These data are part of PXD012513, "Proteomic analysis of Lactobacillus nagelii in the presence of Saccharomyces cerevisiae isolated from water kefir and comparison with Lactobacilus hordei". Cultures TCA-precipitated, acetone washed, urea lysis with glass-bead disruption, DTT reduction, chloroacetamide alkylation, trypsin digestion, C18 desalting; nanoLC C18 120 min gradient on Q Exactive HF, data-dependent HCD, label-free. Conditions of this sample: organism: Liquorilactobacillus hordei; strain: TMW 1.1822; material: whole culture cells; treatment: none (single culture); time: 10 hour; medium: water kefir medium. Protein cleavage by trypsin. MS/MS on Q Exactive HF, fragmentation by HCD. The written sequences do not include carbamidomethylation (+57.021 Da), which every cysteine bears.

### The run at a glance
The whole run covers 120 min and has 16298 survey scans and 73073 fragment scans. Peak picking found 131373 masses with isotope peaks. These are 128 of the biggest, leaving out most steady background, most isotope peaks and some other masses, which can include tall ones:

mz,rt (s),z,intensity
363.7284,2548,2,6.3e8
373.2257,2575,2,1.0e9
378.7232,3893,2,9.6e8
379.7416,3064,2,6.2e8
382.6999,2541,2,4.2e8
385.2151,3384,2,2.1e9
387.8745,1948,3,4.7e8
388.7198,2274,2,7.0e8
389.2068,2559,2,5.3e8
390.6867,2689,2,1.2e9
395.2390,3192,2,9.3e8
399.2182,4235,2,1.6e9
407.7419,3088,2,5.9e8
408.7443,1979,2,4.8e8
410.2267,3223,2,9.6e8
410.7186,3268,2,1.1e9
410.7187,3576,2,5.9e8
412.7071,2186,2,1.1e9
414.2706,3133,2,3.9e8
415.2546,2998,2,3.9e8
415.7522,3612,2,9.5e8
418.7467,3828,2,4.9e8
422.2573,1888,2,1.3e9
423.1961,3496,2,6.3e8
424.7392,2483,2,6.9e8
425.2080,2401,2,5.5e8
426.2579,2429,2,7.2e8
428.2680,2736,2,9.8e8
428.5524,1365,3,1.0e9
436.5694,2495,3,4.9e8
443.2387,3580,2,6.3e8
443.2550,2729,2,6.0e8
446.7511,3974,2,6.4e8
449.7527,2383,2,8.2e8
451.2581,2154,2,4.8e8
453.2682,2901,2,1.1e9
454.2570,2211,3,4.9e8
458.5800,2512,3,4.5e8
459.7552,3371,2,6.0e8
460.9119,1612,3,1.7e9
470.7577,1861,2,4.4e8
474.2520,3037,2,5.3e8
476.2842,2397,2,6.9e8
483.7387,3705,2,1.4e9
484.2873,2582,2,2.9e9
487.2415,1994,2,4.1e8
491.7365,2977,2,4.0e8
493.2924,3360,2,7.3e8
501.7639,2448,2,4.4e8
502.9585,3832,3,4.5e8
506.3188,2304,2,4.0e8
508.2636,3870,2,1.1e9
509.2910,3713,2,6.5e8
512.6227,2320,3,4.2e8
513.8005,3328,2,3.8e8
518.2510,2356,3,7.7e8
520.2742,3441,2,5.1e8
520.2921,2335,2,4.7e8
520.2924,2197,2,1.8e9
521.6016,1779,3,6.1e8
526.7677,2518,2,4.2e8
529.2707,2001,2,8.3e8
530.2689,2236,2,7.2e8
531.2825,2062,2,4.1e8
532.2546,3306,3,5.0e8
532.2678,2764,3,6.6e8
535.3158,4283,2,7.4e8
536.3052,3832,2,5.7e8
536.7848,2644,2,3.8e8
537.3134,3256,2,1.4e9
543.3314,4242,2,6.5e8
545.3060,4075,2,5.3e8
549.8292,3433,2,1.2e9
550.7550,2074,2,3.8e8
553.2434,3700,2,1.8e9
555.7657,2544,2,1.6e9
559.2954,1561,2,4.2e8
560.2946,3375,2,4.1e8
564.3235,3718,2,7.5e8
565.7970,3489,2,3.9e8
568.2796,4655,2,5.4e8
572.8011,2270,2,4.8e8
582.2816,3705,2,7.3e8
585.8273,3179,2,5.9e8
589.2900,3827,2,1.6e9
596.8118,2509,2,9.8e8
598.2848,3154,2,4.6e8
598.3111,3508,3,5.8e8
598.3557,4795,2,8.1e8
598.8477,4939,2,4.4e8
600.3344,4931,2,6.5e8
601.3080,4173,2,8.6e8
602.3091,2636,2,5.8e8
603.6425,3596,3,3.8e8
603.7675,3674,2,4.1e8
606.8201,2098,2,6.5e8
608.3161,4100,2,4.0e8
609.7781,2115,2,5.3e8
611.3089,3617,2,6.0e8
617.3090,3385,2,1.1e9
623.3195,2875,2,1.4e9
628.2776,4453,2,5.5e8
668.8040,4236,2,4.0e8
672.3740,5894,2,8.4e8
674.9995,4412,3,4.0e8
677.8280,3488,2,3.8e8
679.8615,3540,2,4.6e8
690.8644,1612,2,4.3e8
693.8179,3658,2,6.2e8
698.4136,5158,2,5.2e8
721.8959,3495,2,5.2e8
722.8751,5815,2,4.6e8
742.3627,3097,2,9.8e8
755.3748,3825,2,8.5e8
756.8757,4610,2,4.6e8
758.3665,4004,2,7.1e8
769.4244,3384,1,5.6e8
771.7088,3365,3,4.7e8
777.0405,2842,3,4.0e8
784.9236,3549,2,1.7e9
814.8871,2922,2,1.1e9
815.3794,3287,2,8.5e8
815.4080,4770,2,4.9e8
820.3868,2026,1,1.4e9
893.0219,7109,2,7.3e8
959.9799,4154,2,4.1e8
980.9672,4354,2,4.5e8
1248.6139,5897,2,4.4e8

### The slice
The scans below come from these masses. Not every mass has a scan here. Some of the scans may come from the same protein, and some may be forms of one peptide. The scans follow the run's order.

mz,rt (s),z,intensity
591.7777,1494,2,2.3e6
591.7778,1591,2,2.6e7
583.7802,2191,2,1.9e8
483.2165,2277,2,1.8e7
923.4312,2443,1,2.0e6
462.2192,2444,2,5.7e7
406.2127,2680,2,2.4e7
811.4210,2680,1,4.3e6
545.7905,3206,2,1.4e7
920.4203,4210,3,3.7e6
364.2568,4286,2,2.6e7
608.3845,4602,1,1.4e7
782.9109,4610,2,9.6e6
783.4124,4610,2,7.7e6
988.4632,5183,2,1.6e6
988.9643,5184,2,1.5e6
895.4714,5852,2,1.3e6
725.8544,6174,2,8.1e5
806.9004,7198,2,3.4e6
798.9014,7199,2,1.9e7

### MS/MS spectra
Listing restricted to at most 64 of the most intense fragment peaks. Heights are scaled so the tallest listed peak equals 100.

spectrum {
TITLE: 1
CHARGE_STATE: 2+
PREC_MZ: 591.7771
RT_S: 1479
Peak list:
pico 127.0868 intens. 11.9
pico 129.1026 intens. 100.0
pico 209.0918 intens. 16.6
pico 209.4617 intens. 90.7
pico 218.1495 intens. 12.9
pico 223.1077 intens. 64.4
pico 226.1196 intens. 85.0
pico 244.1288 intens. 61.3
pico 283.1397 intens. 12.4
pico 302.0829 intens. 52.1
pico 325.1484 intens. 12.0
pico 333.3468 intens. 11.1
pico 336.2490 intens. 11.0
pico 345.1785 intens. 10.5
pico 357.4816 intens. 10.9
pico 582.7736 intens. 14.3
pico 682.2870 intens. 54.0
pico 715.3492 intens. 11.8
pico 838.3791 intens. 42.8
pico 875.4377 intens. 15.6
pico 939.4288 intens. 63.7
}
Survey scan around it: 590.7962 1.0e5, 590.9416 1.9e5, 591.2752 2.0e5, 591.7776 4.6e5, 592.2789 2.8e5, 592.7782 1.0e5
Annotation: y1-H2O (129.1026); y2 (218.1495); b2-H2O (226.1196); b2 (244.1288); b3 (345.1785); prec-H2O(2+) (582.7736); y6 (682.2870); y8 (838.3791); y9 (939.4288)
Best candidate: DKTGVGMM(+15.99)EAK 50%; alternatively DKTGVGM(+15.99)MEAK 40%
Source protein: Elongation factor Ts (tsf, A0A3Q8CM13, Liquorilactobacillus hordei)

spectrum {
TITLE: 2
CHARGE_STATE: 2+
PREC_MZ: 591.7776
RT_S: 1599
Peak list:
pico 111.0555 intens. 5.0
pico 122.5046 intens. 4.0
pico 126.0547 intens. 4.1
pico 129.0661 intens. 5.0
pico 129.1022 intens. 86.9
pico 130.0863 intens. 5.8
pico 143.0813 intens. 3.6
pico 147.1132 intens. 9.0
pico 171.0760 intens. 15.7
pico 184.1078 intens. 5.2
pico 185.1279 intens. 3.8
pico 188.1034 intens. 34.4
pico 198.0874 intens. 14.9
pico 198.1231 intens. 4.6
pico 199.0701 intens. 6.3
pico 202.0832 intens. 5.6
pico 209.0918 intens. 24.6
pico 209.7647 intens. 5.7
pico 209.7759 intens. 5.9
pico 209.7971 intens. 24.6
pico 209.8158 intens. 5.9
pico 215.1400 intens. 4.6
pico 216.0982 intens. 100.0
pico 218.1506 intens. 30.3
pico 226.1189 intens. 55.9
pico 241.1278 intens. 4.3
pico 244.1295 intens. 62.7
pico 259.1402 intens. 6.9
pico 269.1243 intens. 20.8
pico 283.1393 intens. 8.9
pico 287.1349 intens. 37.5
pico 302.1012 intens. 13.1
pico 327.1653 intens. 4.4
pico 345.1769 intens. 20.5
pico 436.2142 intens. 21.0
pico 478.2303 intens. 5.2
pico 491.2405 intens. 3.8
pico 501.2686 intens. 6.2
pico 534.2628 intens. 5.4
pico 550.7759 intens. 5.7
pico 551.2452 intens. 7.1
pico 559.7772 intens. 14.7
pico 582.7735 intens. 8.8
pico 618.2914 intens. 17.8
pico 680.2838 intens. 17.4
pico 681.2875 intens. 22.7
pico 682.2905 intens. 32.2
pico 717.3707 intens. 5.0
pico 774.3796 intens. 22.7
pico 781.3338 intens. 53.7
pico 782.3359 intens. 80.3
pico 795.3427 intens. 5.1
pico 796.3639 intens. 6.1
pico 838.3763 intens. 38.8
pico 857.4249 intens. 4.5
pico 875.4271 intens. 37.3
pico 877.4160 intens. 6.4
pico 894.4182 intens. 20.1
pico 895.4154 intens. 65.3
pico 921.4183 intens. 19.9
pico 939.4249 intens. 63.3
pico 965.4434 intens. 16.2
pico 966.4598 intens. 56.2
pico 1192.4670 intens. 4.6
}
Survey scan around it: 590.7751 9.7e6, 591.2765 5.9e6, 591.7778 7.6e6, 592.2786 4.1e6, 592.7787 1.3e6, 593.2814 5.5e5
Annotation: y1-H2O (129.1022); y1-NH3 (130.0863); y1 (147.1132); y2 (218.1506); b2-H2O (226.1189); b2 (244.1295); b3-H2O (327.1653); b3 (345.1769); y4 (478.2303); b5 (501.2686); y10(2+) (534.2628); prec-CH4SO(2+) (559.7772); prec-H2O(2+) (582.7735); y6-CH4SO (618.2914); y6 (682.2905); y8-CH4SO (774.3796); y8 (838.3763); y9-CH4SO (875.4271); y9-H2O (921.4183); y9 (939.4249)
Best candidate: DKTGVGM(+15.99)MEAK 75%; alternatively DKTGVGMM(+15.99)EAK 25%
Source protein: Elongation factor Ts (tsf, A0A3Q8CM13, Liquorilactobacillus hordei)

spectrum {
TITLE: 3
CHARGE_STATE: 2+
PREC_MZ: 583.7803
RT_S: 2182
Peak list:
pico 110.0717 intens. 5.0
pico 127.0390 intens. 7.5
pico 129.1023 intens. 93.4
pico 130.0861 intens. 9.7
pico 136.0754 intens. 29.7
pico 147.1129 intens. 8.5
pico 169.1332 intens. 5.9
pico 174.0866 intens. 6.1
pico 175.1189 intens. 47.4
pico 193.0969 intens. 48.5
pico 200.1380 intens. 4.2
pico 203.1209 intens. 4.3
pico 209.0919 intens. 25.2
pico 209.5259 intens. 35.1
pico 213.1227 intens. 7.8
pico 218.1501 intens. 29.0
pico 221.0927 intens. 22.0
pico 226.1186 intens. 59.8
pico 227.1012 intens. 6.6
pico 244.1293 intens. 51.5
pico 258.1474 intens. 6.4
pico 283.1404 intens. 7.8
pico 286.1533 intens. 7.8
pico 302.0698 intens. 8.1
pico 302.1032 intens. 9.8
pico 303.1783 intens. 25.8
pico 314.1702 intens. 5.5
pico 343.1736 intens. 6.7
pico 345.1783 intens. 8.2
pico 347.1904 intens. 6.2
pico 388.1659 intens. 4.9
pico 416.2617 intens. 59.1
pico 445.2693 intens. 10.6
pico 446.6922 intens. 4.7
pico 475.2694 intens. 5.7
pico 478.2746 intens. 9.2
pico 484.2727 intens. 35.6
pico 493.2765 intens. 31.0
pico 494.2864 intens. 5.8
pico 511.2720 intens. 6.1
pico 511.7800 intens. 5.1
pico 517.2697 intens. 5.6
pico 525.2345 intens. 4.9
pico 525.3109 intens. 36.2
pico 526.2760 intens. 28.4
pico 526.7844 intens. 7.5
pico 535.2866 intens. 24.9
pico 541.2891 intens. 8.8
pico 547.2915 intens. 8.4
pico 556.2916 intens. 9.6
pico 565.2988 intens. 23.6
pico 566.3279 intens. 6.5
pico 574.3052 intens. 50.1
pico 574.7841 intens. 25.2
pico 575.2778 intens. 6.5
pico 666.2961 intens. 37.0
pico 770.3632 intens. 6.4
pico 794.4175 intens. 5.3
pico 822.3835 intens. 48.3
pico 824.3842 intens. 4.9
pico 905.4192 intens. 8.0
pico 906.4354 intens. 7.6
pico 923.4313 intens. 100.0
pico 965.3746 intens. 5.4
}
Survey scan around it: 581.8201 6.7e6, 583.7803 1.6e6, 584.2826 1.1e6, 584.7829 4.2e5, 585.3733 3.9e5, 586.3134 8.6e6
Annotation: y1-H2O (129.1023); y1-NH3 (130.0861); y1 (147.1129); y2-H2O (200.1380); y2 (218.1501); b2-H2O (226.1186); b2-NH3 (227.1012); b2 (244.1293); TGV internal (258.1474); b3 (345.1783); y3 (347.1904); y10-H2O(2+) (517.2697); y6 (666.2961); y8 (822.3835); y9-H2O (905.4192); y9 (923.4313)
Best candidate: DKTGVGMMEAK 99%
Source protein: Elongation factor Ts (tsf, A0A3Q8CM13, Liquorilactobacillus hordei)

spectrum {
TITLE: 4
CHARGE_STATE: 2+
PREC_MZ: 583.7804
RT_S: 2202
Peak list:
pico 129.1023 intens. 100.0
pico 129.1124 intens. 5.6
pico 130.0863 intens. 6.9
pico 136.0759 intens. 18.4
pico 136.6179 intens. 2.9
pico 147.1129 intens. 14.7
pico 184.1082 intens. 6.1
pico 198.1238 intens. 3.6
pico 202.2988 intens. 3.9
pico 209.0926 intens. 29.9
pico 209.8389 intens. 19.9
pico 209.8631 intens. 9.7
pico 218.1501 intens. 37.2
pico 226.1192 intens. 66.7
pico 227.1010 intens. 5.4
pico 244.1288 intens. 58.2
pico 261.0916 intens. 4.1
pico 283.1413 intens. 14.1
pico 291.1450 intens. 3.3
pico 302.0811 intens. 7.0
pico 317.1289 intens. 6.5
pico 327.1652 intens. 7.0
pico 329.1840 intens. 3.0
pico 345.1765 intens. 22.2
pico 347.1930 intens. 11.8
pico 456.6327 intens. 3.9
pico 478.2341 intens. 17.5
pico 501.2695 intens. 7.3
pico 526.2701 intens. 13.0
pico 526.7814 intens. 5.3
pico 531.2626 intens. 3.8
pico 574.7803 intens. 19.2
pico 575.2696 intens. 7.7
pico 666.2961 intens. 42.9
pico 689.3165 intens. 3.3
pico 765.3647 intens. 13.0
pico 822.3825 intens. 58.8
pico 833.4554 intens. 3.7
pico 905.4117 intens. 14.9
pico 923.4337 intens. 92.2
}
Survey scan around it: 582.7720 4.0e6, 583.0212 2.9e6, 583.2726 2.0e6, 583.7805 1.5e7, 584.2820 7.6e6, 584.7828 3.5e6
The same precursor as scan 3 and at about the same time. The peaks in common include scan 3's b2, b3, y1, y2, y3, y6, y8 and y9.
Annotation: y1-H2O (129.1023); y1-NH3 (130.0863); y1 (147.1129); y2 (218.1501); b2-H2O (226.1192); b2-NH3 (227.1010); b2 (244.1288); ME internal (261.0916); b3-H2O (327.1652); y3-H2O (329.1840); b3 (345.1765); y3 (347.1930); y4 (478.2341); b5 (501.2695); y10(2+) (526.2701); prec-H2O(2+) (574.7803); prec-NH3(2+) (575.2696); y6 (666.2961); y7 (765.3647); y8 (822.3825); y9 (923.4337)
Best candidate: DKTGVGMMEAK 99%
Source protein: Elongation factor Ts (tsf, A0A3Q8CM13, Liquorilactobacillus hordei)

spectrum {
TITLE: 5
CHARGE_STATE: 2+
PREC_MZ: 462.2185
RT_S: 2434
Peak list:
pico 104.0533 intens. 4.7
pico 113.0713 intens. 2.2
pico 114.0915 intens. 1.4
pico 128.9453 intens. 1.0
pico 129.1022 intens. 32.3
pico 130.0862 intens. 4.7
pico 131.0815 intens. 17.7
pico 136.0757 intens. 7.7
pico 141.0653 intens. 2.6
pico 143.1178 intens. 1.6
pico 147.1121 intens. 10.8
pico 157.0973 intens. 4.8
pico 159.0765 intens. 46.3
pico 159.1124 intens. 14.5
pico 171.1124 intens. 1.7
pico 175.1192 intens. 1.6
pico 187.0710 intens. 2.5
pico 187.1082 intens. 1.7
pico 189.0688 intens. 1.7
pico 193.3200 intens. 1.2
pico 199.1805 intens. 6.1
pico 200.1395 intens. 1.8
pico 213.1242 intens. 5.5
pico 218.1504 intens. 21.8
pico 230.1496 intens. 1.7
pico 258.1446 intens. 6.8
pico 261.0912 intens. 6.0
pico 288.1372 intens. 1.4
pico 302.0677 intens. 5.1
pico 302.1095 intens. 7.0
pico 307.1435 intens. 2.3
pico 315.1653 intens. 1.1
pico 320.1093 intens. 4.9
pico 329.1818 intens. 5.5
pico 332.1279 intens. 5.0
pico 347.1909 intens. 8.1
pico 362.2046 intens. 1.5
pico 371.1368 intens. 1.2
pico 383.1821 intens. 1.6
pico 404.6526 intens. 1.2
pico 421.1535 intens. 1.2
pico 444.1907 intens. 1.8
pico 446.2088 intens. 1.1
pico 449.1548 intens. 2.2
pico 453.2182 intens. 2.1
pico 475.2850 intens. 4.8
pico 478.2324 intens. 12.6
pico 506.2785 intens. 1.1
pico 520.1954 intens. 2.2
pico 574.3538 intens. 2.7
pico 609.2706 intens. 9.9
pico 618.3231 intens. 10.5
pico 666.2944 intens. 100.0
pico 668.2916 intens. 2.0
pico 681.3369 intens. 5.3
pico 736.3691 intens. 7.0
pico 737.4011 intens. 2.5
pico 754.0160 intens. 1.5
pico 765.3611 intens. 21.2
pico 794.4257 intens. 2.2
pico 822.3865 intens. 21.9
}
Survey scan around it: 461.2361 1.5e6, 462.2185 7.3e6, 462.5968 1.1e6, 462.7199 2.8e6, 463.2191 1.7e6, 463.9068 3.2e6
Compared with scan 3, this peptide measures about 243.12 Da lighter. Recurring here: that scan's y1, y2, y3, y6 and y8.
Annotation: imm M (104.0533); y1-H2O (129.1022); y1-NH3 (130.0862); a2 (131.0815); b2-H2O (141.0653); y1 (147.1121); GV internal (157.0973); b2 (159.0765); GM internal (189.0688); y2-H2O (200.1395); y2 (218.1504); a3 (230.1496); b3 (258.1446); ME internal (261.0912); VGM internal (288.1372); b4 (315.1653); GMM internal (320.1093); y3-H2O (329.1818); MEA internal (332.1279); y3 (347.1909); y7(2+) (383.1821); b5 (446.2088); GMME internal (449.1548); prec-H2O(2+) (453.2182); y4 (478.2324); y5 (609.2706); y6 (666.2944); y7 (765.3611); y8 (822.3865)
Best candidate: TGVGMMEAK 99%
Source protein: Elongation factor Ts (tsf, A0A3Q8CM13, Liquorilactobacillus hordei)

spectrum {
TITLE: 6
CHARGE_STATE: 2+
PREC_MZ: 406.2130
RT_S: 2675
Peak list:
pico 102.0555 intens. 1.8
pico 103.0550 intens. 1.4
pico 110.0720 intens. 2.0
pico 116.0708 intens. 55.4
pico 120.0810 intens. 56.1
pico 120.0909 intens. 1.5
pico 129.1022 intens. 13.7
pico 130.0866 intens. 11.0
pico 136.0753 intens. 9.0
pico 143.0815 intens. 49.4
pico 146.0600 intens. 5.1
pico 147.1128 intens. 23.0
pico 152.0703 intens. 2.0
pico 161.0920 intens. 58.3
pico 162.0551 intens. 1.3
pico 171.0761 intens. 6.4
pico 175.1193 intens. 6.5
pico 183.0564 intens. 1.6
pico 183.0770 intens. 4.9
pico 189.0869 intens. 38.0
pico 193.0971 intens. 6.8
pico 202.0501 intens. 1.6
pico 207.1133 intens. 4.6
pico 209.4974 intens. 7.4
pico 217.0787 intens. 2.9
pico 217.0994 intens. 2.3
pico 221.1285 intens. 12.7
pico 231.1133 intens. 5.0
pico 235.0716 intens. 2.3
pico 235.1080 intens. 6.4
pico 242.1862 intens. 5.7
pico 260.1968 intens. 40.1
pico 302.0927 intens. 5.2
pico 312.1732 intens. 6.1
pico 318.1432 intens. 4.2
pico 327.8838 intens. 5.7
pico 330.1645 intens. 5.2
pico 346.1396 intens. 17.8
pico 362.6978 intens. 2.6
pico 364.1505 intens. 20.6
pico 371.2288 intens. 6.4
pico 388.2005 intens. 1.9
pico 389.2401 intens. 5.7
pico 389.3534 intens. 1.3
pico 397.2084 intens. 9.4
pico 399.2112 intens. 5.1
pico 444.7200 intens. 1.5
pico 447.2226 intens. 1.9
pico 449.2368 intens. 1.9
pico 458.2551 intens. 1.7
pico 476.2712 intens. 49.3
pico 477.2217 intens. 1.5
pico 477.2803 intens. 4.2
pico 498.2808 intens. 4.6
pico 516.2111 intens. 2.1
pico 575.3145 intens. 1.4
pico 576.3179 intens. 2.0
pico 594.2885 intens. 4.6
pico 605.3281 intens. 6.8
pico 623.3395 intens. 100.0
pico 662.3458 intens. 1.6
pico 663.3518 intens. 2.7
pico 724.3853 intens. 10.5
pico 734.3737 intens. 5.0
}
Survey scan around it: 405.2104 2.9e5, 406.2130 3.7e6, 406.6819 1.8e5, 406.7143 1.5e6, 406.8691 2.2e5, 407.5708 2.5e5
Annotation: imm E (102.0555); imm F (120.0810); y1-H2O (129.1022); y1-NH3 (130.0866); y1 (147.1128); a2 (161.0920); b2-H2O (171.0761); b2 (189.0869); FS-CO internal (207.1133); FS internal (235.1080); y2-H2O (242.1862); y2 (260.1968); y5(2+) (312.1732); b3-H2O (318.1432); SEL internal (330.1645); FSE-H2O internal (346.1396); y6(2+) (362.6978); FSE internal (364.1505); y3-H2O (371.2288); y3 (389.2401); prec-H2O(2+) (397.2084); y4 (476.2712); y5-H2O (605.3281); y5 (623.3395); y6 (724.3853)
Best candidate: STFSELK 99%
Source protein: Phosphate acyltransferase (plsX, A0A3Q8CCI9, Liquorilactobacillus hordei)

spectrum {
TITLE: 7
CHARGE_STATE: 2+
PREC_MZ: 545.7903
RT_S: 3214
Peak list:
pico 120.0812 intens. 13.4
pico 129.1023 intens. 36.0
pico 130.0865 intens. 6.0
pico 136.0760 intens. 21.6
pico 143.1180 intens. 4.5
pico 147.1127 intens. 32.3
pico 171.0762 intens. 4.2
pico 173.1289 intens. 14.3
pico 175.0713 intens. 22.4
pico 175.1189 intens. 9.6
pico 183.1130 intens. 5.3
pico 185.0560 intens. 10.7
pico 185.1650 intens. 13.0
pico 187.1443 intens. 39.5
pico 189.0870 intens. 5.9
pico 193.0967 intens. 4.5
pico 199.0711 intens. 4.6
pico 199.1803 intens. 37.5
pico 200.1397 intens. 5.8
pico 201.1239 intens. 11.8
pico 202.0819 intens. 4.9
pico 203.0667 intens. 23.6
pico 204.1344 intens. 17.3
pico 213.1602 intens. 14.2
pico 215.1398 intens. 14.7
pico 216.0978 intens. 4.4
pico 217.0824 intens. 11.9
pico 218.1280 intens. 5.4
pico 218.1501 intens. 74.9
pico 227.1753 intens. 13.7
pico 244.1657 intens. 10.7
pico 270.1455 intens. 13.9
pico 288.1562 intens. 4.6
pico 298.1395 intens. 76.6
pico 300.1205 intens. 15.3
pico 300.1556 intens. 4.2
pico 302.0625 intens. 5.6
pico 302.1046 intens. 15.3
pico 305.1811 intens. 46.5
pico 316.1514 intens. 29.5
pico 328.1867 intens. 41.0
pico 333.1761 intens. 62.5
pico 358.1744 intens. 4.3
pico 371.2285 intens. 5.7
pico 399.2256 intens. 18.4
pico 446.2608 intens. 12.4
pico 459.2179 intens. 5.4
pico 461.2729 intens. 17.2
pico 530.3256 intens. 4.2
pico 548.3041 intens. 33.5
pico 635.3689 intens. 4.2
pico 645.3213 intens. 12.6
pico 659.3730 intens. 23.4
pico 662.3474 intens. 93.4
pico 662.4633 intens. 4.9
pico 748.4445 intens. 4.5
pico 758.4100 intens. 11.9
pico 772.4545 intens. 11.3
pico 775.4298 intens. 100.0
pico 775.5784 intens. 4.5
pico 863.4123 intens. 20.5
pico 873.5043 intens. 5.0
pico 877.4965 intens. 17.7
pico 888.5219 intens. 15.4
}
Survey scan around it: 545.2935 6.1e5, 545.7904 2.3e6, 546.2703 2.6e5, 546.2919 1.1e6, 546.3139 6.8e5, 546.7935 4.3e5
Annotation: y1-H2O (129.1023); y1-NH3 (130.0865); y1 (147.1127); SI-CO internal (173.1289); a2 (175.0713); SI-H2O internal (183.1130); b2-H2O (185.0560); IL-CO internal (199.1803); SI internal (201.1239); NS internal (202.0819); b2 (203.0667); y2 (204.1344); IL internal (227.1753); a3 (288.1562); b3-H2O (298.1395); y3 (305.1811); b3 (316.1514); NSGV internal (358.1744); y5 (461.2729); y6 (548.3041); y7-NH3 (645.3213); y7 (662.3474); y8-NH3 (758.4100); y8 (775.4298); y9 (888.5219)
Best candidate: DSILNSGVTGK 99%
Source protein: Phosphate acyltransferase (plsX, A0A3Q8CCI9, Liquorilactobacillus hordei)

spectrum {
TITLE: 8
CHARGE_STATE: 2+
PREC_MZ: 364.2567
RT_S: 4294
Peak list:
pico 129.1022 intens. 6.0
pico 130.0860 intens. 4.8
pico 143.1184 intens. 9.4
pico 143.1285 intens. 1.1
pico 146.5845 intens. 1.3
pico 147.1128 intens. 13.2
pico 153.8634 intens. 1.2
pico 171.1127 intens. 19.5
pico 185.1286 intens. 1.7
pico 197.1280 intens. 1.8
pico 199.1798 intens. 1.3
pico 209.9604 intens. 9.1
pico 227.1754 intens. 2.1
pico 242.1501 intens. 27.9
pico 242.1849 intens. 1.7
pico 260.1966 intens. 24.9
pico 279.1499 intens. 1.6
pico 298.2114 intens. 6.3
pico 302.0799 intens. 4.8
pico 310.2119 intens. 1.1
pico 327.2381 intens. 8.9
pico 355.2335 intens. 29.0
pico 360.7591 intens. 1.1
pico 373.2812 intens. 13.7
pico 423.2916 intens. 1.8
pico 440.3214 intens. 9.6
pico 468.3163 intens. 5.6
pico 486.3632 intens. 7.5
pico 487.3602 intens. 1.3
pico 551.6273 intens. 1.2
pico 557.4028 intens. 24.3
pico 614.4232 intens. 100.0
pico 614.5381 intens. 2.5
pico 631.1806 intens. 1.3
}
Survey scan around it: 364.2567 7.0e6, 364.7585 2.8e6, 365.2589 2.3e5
Annotation: y1-H2O (129.1022); y1-NH3 (130.0860); a2 (143.1184); y1 (147.1128); b2 (171.1127); AL internal (185.1286); LL-CO internal (199.1798); LL internal (227.1754); b3 (242.1501); y2-H2O (242.1849); y2 (260.1966); ALL internal (298.2114); a4 (327.2381); b4 (355.2335); y3 (373.2812); a5 (440.3214); b5 (468.3163); y4 (486.3632); y5 (557.4028); y6 (614.4232)
Best candidate: LGALLLK 99%
Source protein: Phosphate acyltransferase (plsX, A0A3Q8CCI9, Liquorilactobacillus hordei)

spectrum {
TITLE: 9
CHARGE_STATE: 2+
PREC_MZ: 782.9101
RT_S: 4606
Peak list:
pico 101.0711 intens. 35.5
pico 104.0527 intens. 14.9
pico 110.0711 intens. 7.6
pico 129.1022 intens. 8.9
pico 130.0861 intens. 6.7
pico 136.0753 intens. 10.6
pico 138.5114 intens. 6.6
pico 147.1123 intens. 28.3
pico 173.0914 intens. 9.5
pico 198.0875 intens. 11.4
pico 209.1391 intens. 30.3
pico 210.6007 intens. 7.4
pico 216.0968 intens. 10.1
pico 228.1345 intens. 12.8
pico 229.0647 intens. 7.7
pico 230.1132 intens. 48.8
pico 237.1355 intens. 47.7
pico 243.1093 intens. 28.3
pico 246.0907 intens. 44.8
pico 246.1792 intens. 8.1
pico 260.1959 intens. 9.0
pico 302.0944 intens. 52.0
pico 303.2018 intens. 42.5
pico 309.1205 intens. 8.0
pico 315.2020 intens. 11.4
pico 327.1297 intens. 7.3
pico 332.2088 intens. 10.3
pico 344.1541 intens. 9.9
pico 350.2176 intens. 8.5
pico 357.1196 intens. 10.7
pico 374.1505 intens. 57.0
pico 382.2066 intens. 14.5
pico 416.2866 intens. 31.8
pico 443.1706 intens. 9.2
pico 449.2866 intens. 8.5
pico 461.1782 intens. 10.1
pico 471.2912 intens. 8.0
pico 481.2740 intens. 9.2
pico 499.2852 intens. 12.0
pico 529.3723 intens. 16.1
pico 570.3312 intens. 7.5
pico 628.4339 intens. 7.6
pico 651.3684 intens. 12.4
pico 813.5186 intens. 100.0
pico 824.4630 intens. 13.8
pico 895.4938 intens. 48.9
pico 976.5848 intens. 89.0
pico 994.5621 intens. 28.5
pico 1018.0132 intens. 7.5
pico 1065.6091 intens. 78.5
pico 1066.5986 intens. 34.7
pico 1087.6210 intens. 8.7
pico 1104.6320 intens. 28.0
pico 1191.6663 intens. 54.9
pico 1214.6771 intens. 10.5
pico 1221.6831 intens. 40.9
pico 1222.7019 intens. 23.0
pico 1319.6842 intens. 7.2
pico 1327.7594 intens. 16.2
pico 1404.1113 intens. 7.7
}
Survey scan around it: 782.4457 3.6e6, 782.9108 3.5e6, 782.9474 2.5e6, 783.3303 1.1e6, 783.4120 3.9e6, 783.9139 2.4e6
Annotation: imm Q (101.0711); imm M (104.0527); y1-H2O (129.1022); y1-NH3 (130.0861); imm Y (136.0753); y1 (147.1123); QS-H2O internal (198.0875); QS internal (216.0968); GAV internal (228.1345); b2-NH3 (229.0647); NQ internal (243.1093); b2 (246.0907); y2 (246.1792); y3 (303.2018); QSQ internal (344.1541); b3-NH3 (357.1196); b3 (374.1505); y4 (416.2866); b4-H2O (443.1706); b4 (461.1782); y5 (529.3723); y6 (628.4339); y13-H2O(2+) (651.3684); y9 (813.5186); y10 (976.5848); y11-NH3 (1087.6210); y11 (1104.6320); y12 (1191.6663)
Best candidate: MNQSQYGGAVLLGVK 99%
Source protein: Phosphate acyltransferase (plsX, A0A3Q8CCI9, Liquorilactobacillus hordei)
Probable second peptide in the scan: TAGLGVAVANAHELIK (2+), giving b2 (173.0914); b3 (230.1132); y2 (260.1959); b6 (499.2852); y7 (824.4630); y8 (895.4938); y9 (994.5621); y10 (1065.6091)

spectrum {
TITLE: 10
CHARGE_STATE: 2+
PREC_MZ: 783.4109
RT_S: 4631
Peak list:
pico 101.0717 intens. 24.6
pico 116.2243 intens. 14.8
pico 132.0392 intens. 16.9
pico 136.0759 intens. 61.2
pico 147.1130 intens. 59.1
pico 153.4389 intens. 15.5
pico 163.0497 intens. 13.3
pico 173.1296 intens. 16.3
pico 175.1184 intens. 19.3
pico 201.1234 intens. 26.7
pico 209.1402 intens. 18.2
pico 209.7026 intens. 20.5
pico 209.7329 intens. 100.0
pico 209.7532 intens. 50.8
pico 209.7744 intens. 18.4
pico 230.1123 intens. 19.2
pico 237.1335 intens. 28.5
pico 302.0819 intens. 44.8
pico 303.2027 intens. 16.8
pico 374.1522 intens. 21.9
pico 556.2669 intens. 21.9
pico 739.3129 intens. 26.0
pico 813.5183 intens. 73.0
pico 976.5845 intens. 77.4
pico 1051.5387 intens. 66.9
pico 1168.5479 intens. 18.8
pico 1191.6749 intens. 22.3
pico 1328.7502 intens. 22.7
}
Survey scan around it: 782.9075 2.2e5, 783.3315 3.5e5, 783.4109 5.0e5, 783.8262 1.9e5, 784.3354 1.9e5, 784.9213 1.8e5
Annotation: imm Q (101.0717); imm Y (136.0759); y1 (147.1130); y3 (303.2027); b3 (374.1522); y9 (813.5183); y10 (976.5845); y12 (1191.6749)
Best candidate: MNQSQYGGAVLLGVK isolated at M+1 90%
Source protein: Phosphate acyltransferase (plsX, A0A3Q8CCI9, Liquorilactobacillus hordei)

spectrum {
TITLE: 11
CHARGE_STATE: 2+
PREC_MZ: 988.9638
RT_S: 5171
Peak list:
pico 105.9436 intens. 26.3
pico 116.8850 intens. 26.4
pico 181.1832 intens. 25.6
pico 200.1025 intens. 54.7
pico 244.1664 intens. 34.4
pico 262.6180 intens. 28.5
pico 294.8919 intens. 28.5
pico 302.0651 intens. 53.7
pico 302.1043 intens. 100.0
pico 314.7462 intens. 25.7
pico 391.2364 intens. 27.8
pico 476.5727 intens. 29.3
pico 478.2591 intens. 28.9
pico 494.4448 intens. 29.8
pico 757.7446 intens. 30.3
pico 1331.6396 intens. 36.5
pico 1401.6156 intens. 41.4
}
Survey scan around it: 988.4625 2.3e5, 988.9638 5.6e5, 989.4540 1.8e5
Annotation: y2 (244.1664); y3 (391.2364); y4 (478.2591); y12 (1401.6156)
Best candidate: EVAQFANNAFYDQSFPK isolated at M+1 70%
Source protein: UPF0346 protein BSQ49_06315 (BSQ49_06315, A0A3Q8C9M5, Liquorilactobacillus hordei), if the peptide is right

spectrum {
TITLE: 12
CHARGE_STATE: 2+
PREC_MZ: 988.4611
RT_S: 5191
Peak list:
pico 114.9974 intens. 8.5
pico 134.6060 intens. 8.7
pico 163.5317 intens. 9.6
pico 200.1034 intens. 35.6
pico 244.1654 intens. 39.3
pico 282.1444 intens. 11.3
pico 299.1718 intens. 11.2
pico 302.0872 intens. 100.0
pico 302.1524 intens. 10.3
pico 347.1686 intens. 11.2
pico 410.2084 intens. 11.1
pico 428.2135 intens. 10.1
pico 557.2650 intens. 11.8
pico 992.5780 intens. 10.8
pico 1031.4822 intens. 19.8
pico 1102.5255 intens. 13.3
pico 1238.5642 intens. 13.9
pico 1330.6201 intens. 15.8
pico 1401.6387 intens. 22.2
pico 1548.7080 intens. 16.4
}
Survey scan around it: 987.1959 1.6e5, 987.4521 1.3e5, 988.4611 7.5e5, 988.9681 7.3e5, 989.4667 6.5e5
Annotation: AQ internal (200.1034); y2 (244.1654); b3-H2O (282.1444); VAQ internal (299.1718); AQF internal (347.1686); b4 (428.2135); y8 (1031.4822); y9 (1102.5255); y12 (1401.6387); y13 (1548.7080)
Best candidate: EVAQFANNAFYDQSFPK 90%
Source protein: UPF0346 protein BSQ49_06315 (BSQ49_06315, A0A3Q8C9M5, Liquorilactobacillus hordei)

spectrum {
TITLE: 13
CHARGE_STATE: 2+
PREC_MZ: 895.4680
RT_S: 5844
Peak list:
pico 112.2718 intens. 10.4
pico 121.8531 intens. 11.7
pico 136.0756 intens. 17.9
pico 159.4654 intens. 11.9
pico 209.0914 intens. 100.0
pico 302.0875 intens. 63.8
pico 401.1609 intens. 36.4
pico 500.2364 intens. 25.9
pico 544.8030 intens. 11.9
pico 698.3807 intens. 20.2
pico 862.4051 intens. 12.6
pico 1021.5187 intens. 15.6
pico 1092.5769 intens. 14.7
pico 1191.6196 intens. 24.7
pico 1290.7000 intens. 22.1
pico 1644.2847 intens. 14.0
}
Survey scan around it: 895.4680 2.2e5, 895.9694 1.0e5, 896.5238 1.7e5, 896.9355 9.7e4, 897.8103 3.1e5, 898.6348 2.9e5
Annotation: b4 (401.1609); b5 (500.2364); b7 (698.3807); y10 (1021.5187); y11 (1092.5769); y12 (1191.6196); y13 (1290.7000)
Best candidate: DVADVVVADGFTGNAVLK 90%
Source protein: Phosphate acyltransferase (plsX, A0A3Q8CCI9, Liquorilactobacillus hordei)

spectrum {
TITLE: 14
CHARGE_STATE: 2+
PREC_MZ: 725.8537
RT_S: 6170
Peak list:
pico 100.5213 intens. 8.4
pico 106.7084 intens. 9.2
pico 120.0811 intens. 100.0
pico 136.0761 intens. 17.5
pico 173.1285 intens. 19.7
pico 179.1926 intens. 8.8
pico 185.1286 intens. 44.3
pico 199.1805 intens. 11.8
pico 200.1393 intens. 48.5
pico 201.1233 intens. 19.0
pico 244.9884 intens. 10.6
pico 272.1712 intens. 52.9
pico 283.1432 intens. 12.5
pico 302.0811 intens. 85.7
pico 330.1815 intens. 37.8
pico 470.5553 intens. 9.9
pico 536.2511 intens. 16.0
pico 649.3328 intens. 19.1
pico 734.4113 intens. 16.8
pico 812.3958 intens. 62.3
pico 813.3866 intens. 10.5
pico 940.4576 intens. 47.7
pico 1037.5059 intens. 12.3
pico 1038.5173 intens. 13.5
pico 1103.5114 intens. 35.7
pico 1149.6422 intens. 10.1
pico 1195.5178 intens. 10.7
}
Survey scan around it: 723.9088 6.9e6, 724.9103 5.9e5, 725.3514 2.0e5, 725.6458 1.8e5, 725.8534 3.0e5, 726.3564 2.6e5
Annotation: imm F (120.0811); imm Y (136.0761); a2 (173.1285); b2 (201.1233); b3-H2O (330.1815); y4 (536.2511); y5 (649.3328); y6 (812.3958); y7 (940.4576); y8 (1103.5114)
Best candidate: LSFYQYLMTER 99%
Source protein: UPF0346 protein BSQ49_06315 (BSQ49_06315, A0A3Q8C9M5, Liquorilactobacillus hordei)

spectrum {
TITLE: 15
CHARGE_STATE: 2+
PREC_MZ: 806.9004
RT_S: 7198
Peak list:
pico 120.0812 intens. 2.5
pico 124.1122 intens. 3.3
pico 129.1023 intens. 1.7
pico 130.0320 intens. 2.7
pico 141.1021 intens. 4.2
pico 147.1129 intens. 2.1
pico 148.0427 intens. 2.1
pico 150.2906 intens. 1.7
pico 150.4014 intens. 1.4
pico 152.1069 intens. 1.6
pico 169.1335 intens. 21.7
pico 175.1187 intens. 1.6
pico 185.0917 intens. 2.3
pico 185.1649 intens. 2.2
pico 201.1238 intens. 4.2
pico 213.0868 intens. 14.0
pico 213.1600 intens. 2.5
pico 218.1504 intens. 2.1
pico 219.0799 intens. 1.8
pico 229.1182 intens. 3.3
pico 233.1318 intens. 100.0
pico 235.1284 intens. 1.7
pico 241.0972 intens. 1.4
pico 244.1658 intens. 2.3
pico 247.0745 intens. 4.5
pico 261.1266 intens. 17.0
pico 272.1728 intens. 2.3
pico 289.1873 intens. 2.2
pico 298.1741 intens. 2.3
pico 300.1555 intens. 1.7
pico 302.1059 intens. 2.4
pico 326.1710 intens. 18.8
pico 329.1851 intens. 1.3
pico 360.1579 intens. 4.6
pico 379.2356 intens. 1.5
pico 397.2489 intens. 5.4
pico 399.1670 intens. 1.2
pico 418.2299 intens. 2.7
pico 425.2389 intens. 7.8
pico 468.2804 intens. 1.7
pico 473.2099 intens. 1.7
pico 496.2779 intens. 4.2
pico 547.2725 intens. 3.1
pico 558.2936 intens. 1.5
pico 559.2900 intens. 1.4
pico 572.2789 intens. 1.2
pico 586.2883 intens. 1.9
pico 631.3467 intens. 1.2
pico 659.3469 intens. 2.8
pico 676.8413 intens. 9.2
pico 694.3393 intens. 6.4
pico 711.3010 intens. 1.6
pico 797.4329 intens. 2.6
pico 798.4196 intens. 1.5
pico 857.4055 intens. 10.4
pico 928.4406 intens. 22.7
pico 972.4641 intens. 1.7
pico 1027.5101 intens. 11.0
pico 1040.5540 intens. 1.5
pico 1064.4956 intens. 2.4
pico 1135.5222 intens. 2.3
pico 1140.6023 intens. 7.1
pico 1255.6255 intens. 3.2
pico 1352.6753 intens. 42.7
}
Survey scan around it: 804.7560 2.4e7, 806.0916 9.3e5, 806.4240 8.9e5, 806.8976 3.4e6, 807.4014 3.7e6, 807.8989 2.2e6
Annotation: imm F (120.0812); y1-H2O (129.1023); y1 (147.1129); PD-CO internal (185.0917); LV-CO internal (185.1649); y2-NH3 (201.1238); PD internal (213.0868); LV internal (213.1600); y2 (218.1504); DL internal (229.1182); a2 (233.1318); b2 (261.1266); y3 (289.1873); IPD internal (326.1710); y4 (418.2299); PDLV internal (425.2389); b4 (473.2099); PDLVA internal (496.2779); y5 (547.2725); a5 (558.2936); b5 (586.2883); y12(2+) (676.8413); y6 (694.3393); y7 (857.4055); y8 (928.4406); y9 (1027.5101); y10 (1140.6023); y11 (1255.6255); y12 (1352.6753)
Best candidate: M(+15.99)IPDLVAYFEEAAK 99%
Source protein: Phosphate acyltransferase (plsX, A0A3Q8CCI9, Liquorilactobacillus hordei)

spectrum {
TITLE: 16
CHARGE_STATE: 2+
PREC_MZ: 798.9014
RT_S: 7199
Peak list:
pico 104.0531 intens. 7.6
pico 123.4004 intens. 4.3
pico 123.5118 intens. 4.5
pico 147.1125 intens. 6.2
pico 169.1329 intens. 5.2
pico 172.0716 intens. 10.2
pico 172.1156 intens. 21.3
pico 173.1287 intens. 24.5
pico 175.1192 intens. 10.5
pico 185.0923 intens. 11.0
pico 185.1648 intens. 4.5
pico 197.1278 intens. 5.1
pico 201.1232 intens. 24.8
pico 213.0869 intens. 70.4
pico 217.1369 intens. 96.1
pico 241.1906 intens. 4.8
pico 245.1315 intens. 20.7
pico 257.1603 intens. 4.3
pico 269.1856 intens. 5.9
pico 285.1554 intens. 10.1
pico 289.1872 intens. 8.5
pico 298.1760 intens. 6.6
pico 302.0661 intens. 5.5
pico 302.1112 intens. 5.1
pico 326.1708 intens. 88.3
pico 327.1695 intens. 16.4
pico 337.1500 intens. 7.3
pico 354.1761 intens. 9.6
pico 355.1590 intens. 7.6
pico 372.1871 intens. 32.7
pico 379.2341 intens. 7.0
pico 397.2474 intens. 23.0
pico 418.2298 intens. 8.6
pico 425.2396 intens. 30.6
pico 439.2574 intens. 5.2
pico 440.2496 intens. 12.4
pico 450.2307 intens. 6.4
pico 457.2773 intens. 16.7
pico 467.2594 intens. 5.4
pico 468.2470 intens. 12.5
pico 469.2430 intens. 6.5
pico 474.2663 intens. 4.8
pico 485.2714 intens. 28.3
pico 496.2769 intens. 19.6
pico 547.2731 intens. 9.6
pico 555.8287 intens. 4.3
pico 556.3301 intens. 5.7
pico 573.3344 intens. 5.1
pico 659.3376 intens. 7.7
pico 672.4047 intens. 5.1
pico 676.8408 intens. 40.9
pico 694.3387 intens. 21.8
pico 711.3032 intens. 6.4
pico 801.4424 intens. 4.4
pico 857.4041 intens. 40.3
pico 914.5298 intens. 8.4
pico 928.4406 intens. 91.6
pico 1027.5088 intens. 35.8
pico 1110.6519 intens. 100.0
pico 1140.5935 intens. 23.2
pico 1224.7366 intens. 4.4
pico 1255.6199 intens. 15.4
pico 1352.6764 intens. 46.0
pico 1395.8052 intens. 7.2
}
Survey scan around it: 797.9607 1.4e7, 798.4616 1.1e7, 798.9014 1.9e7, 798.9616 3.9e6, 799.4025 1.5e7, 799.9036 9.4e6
Relative to scan 15, this peptide measures about 16.00 Da lighter. The peaks in common include that scan's y6, y7, y8, y9, y10, y11, y12 and y12(2+). Moved by the same mass: that scan's b2 to 245.1315.
Annotation: imm M (104.0531); y1 (147.1125); PD-CO internal (185.0923); y2-NH3 (201.1232); PD internal (213.0869); a2 (217.1369); b2 (245.1315); y3 (289.1872); IPD internal (326.1708); y4 (418.2298); PDLV internal (425.2396); IPDL internal (439.2574); PDLVA internal (496.2769); y5 (547.2731); PDLVAY internal (659.3376); y12(2+) (676.8408); y6 (694.3387); y7 (857.4041); y8 (928.4406); y9 (1027.5088); y10 (1140.5935); y11 (1255.6199); y12 (1352.6764)
Best candidate: MIPDLVAYFEEAAK 99%
Source protein: Phosphate acyltransferase (plsX, A0A3Q8CCI9, Liquorilactobacillus hordei)

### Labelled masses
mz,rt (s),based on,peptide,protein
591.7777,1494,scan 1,DKTGVGMM(+15.99)EAK (site uncertain),tsf
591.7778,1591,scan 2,DKTGVGM(+15.99)MEAK (site uncertain),tsf
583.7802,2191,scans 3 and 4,DKTGVGMMEAK,tsf
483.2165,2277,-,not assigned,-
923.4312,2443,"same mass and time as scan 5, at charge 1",TGVGMMEAK,tsf
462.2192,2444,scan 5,TGVGMMEAK,tsf
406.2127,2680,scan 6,STFSELK,plsX
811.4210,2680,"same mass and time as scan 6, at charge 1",STFSELK,plsX
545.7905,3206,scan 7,DSILNSGVTGK,plsX
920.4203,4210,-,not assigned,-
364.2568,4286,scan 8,LGALLLK,plsX
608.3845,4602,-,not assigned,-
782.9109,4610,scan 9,MNQSQYGGAVLLGVK,plsX
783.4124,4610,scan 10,MNQSQYGGAVLLGVK isolated at M+1,plsX
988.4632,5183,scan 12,EVAQFANNAFYDQSFPK,UPF0346 protein BSQ49_06315 (A0A3Q8C9M5)
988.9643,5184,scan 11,EVAQFANNAFYDQSFPK isolated at M+1 (uncertain),"UPF0346 protein BSQ49_06315 (A0A3Q8C9M5), if the peptide is right"
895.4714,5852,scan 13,DVADVVVADGFTGNAVLK,plsX
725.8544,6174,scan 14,LSFYQYLMTER,UPF0346 protein BSQ49_06315 (A0A3Q8C9M5)
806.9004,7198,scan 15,M(+15.99)IPDLVAYFEEAAK,plsX
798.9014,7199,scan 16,MIPDLVAYFEEAAK,plsX

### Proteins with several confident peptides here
- Scans 1, 2, 3, 4 and 5: 2 peptides of Elongation factor Ts (tsf, A0A3Q8CM13, Liquorilactobacillus hordei). These scans cover residues 14-24 of its 292 residues.
- Scans 6, 7, 8, 9, 10, 13, 15 and 16: 6 peptides of Phosphate acyltransferase (plsX, A0A3Q8CCI9, Liquorilactobacillus hordei). These scans cover residues 217-234, 249-273, 276-290 and 320-333 of its 340 residues.
- Scans 12 and 14: 2 peptides of UPF0346 protein BSQ49_06315 (BSQ49_06315, A0A3Q8C9M5, Liquorilactobacillus hordei). These scans cover residues 4-14 and 21-37 of its 74 residues. Scan 11 may belong here too.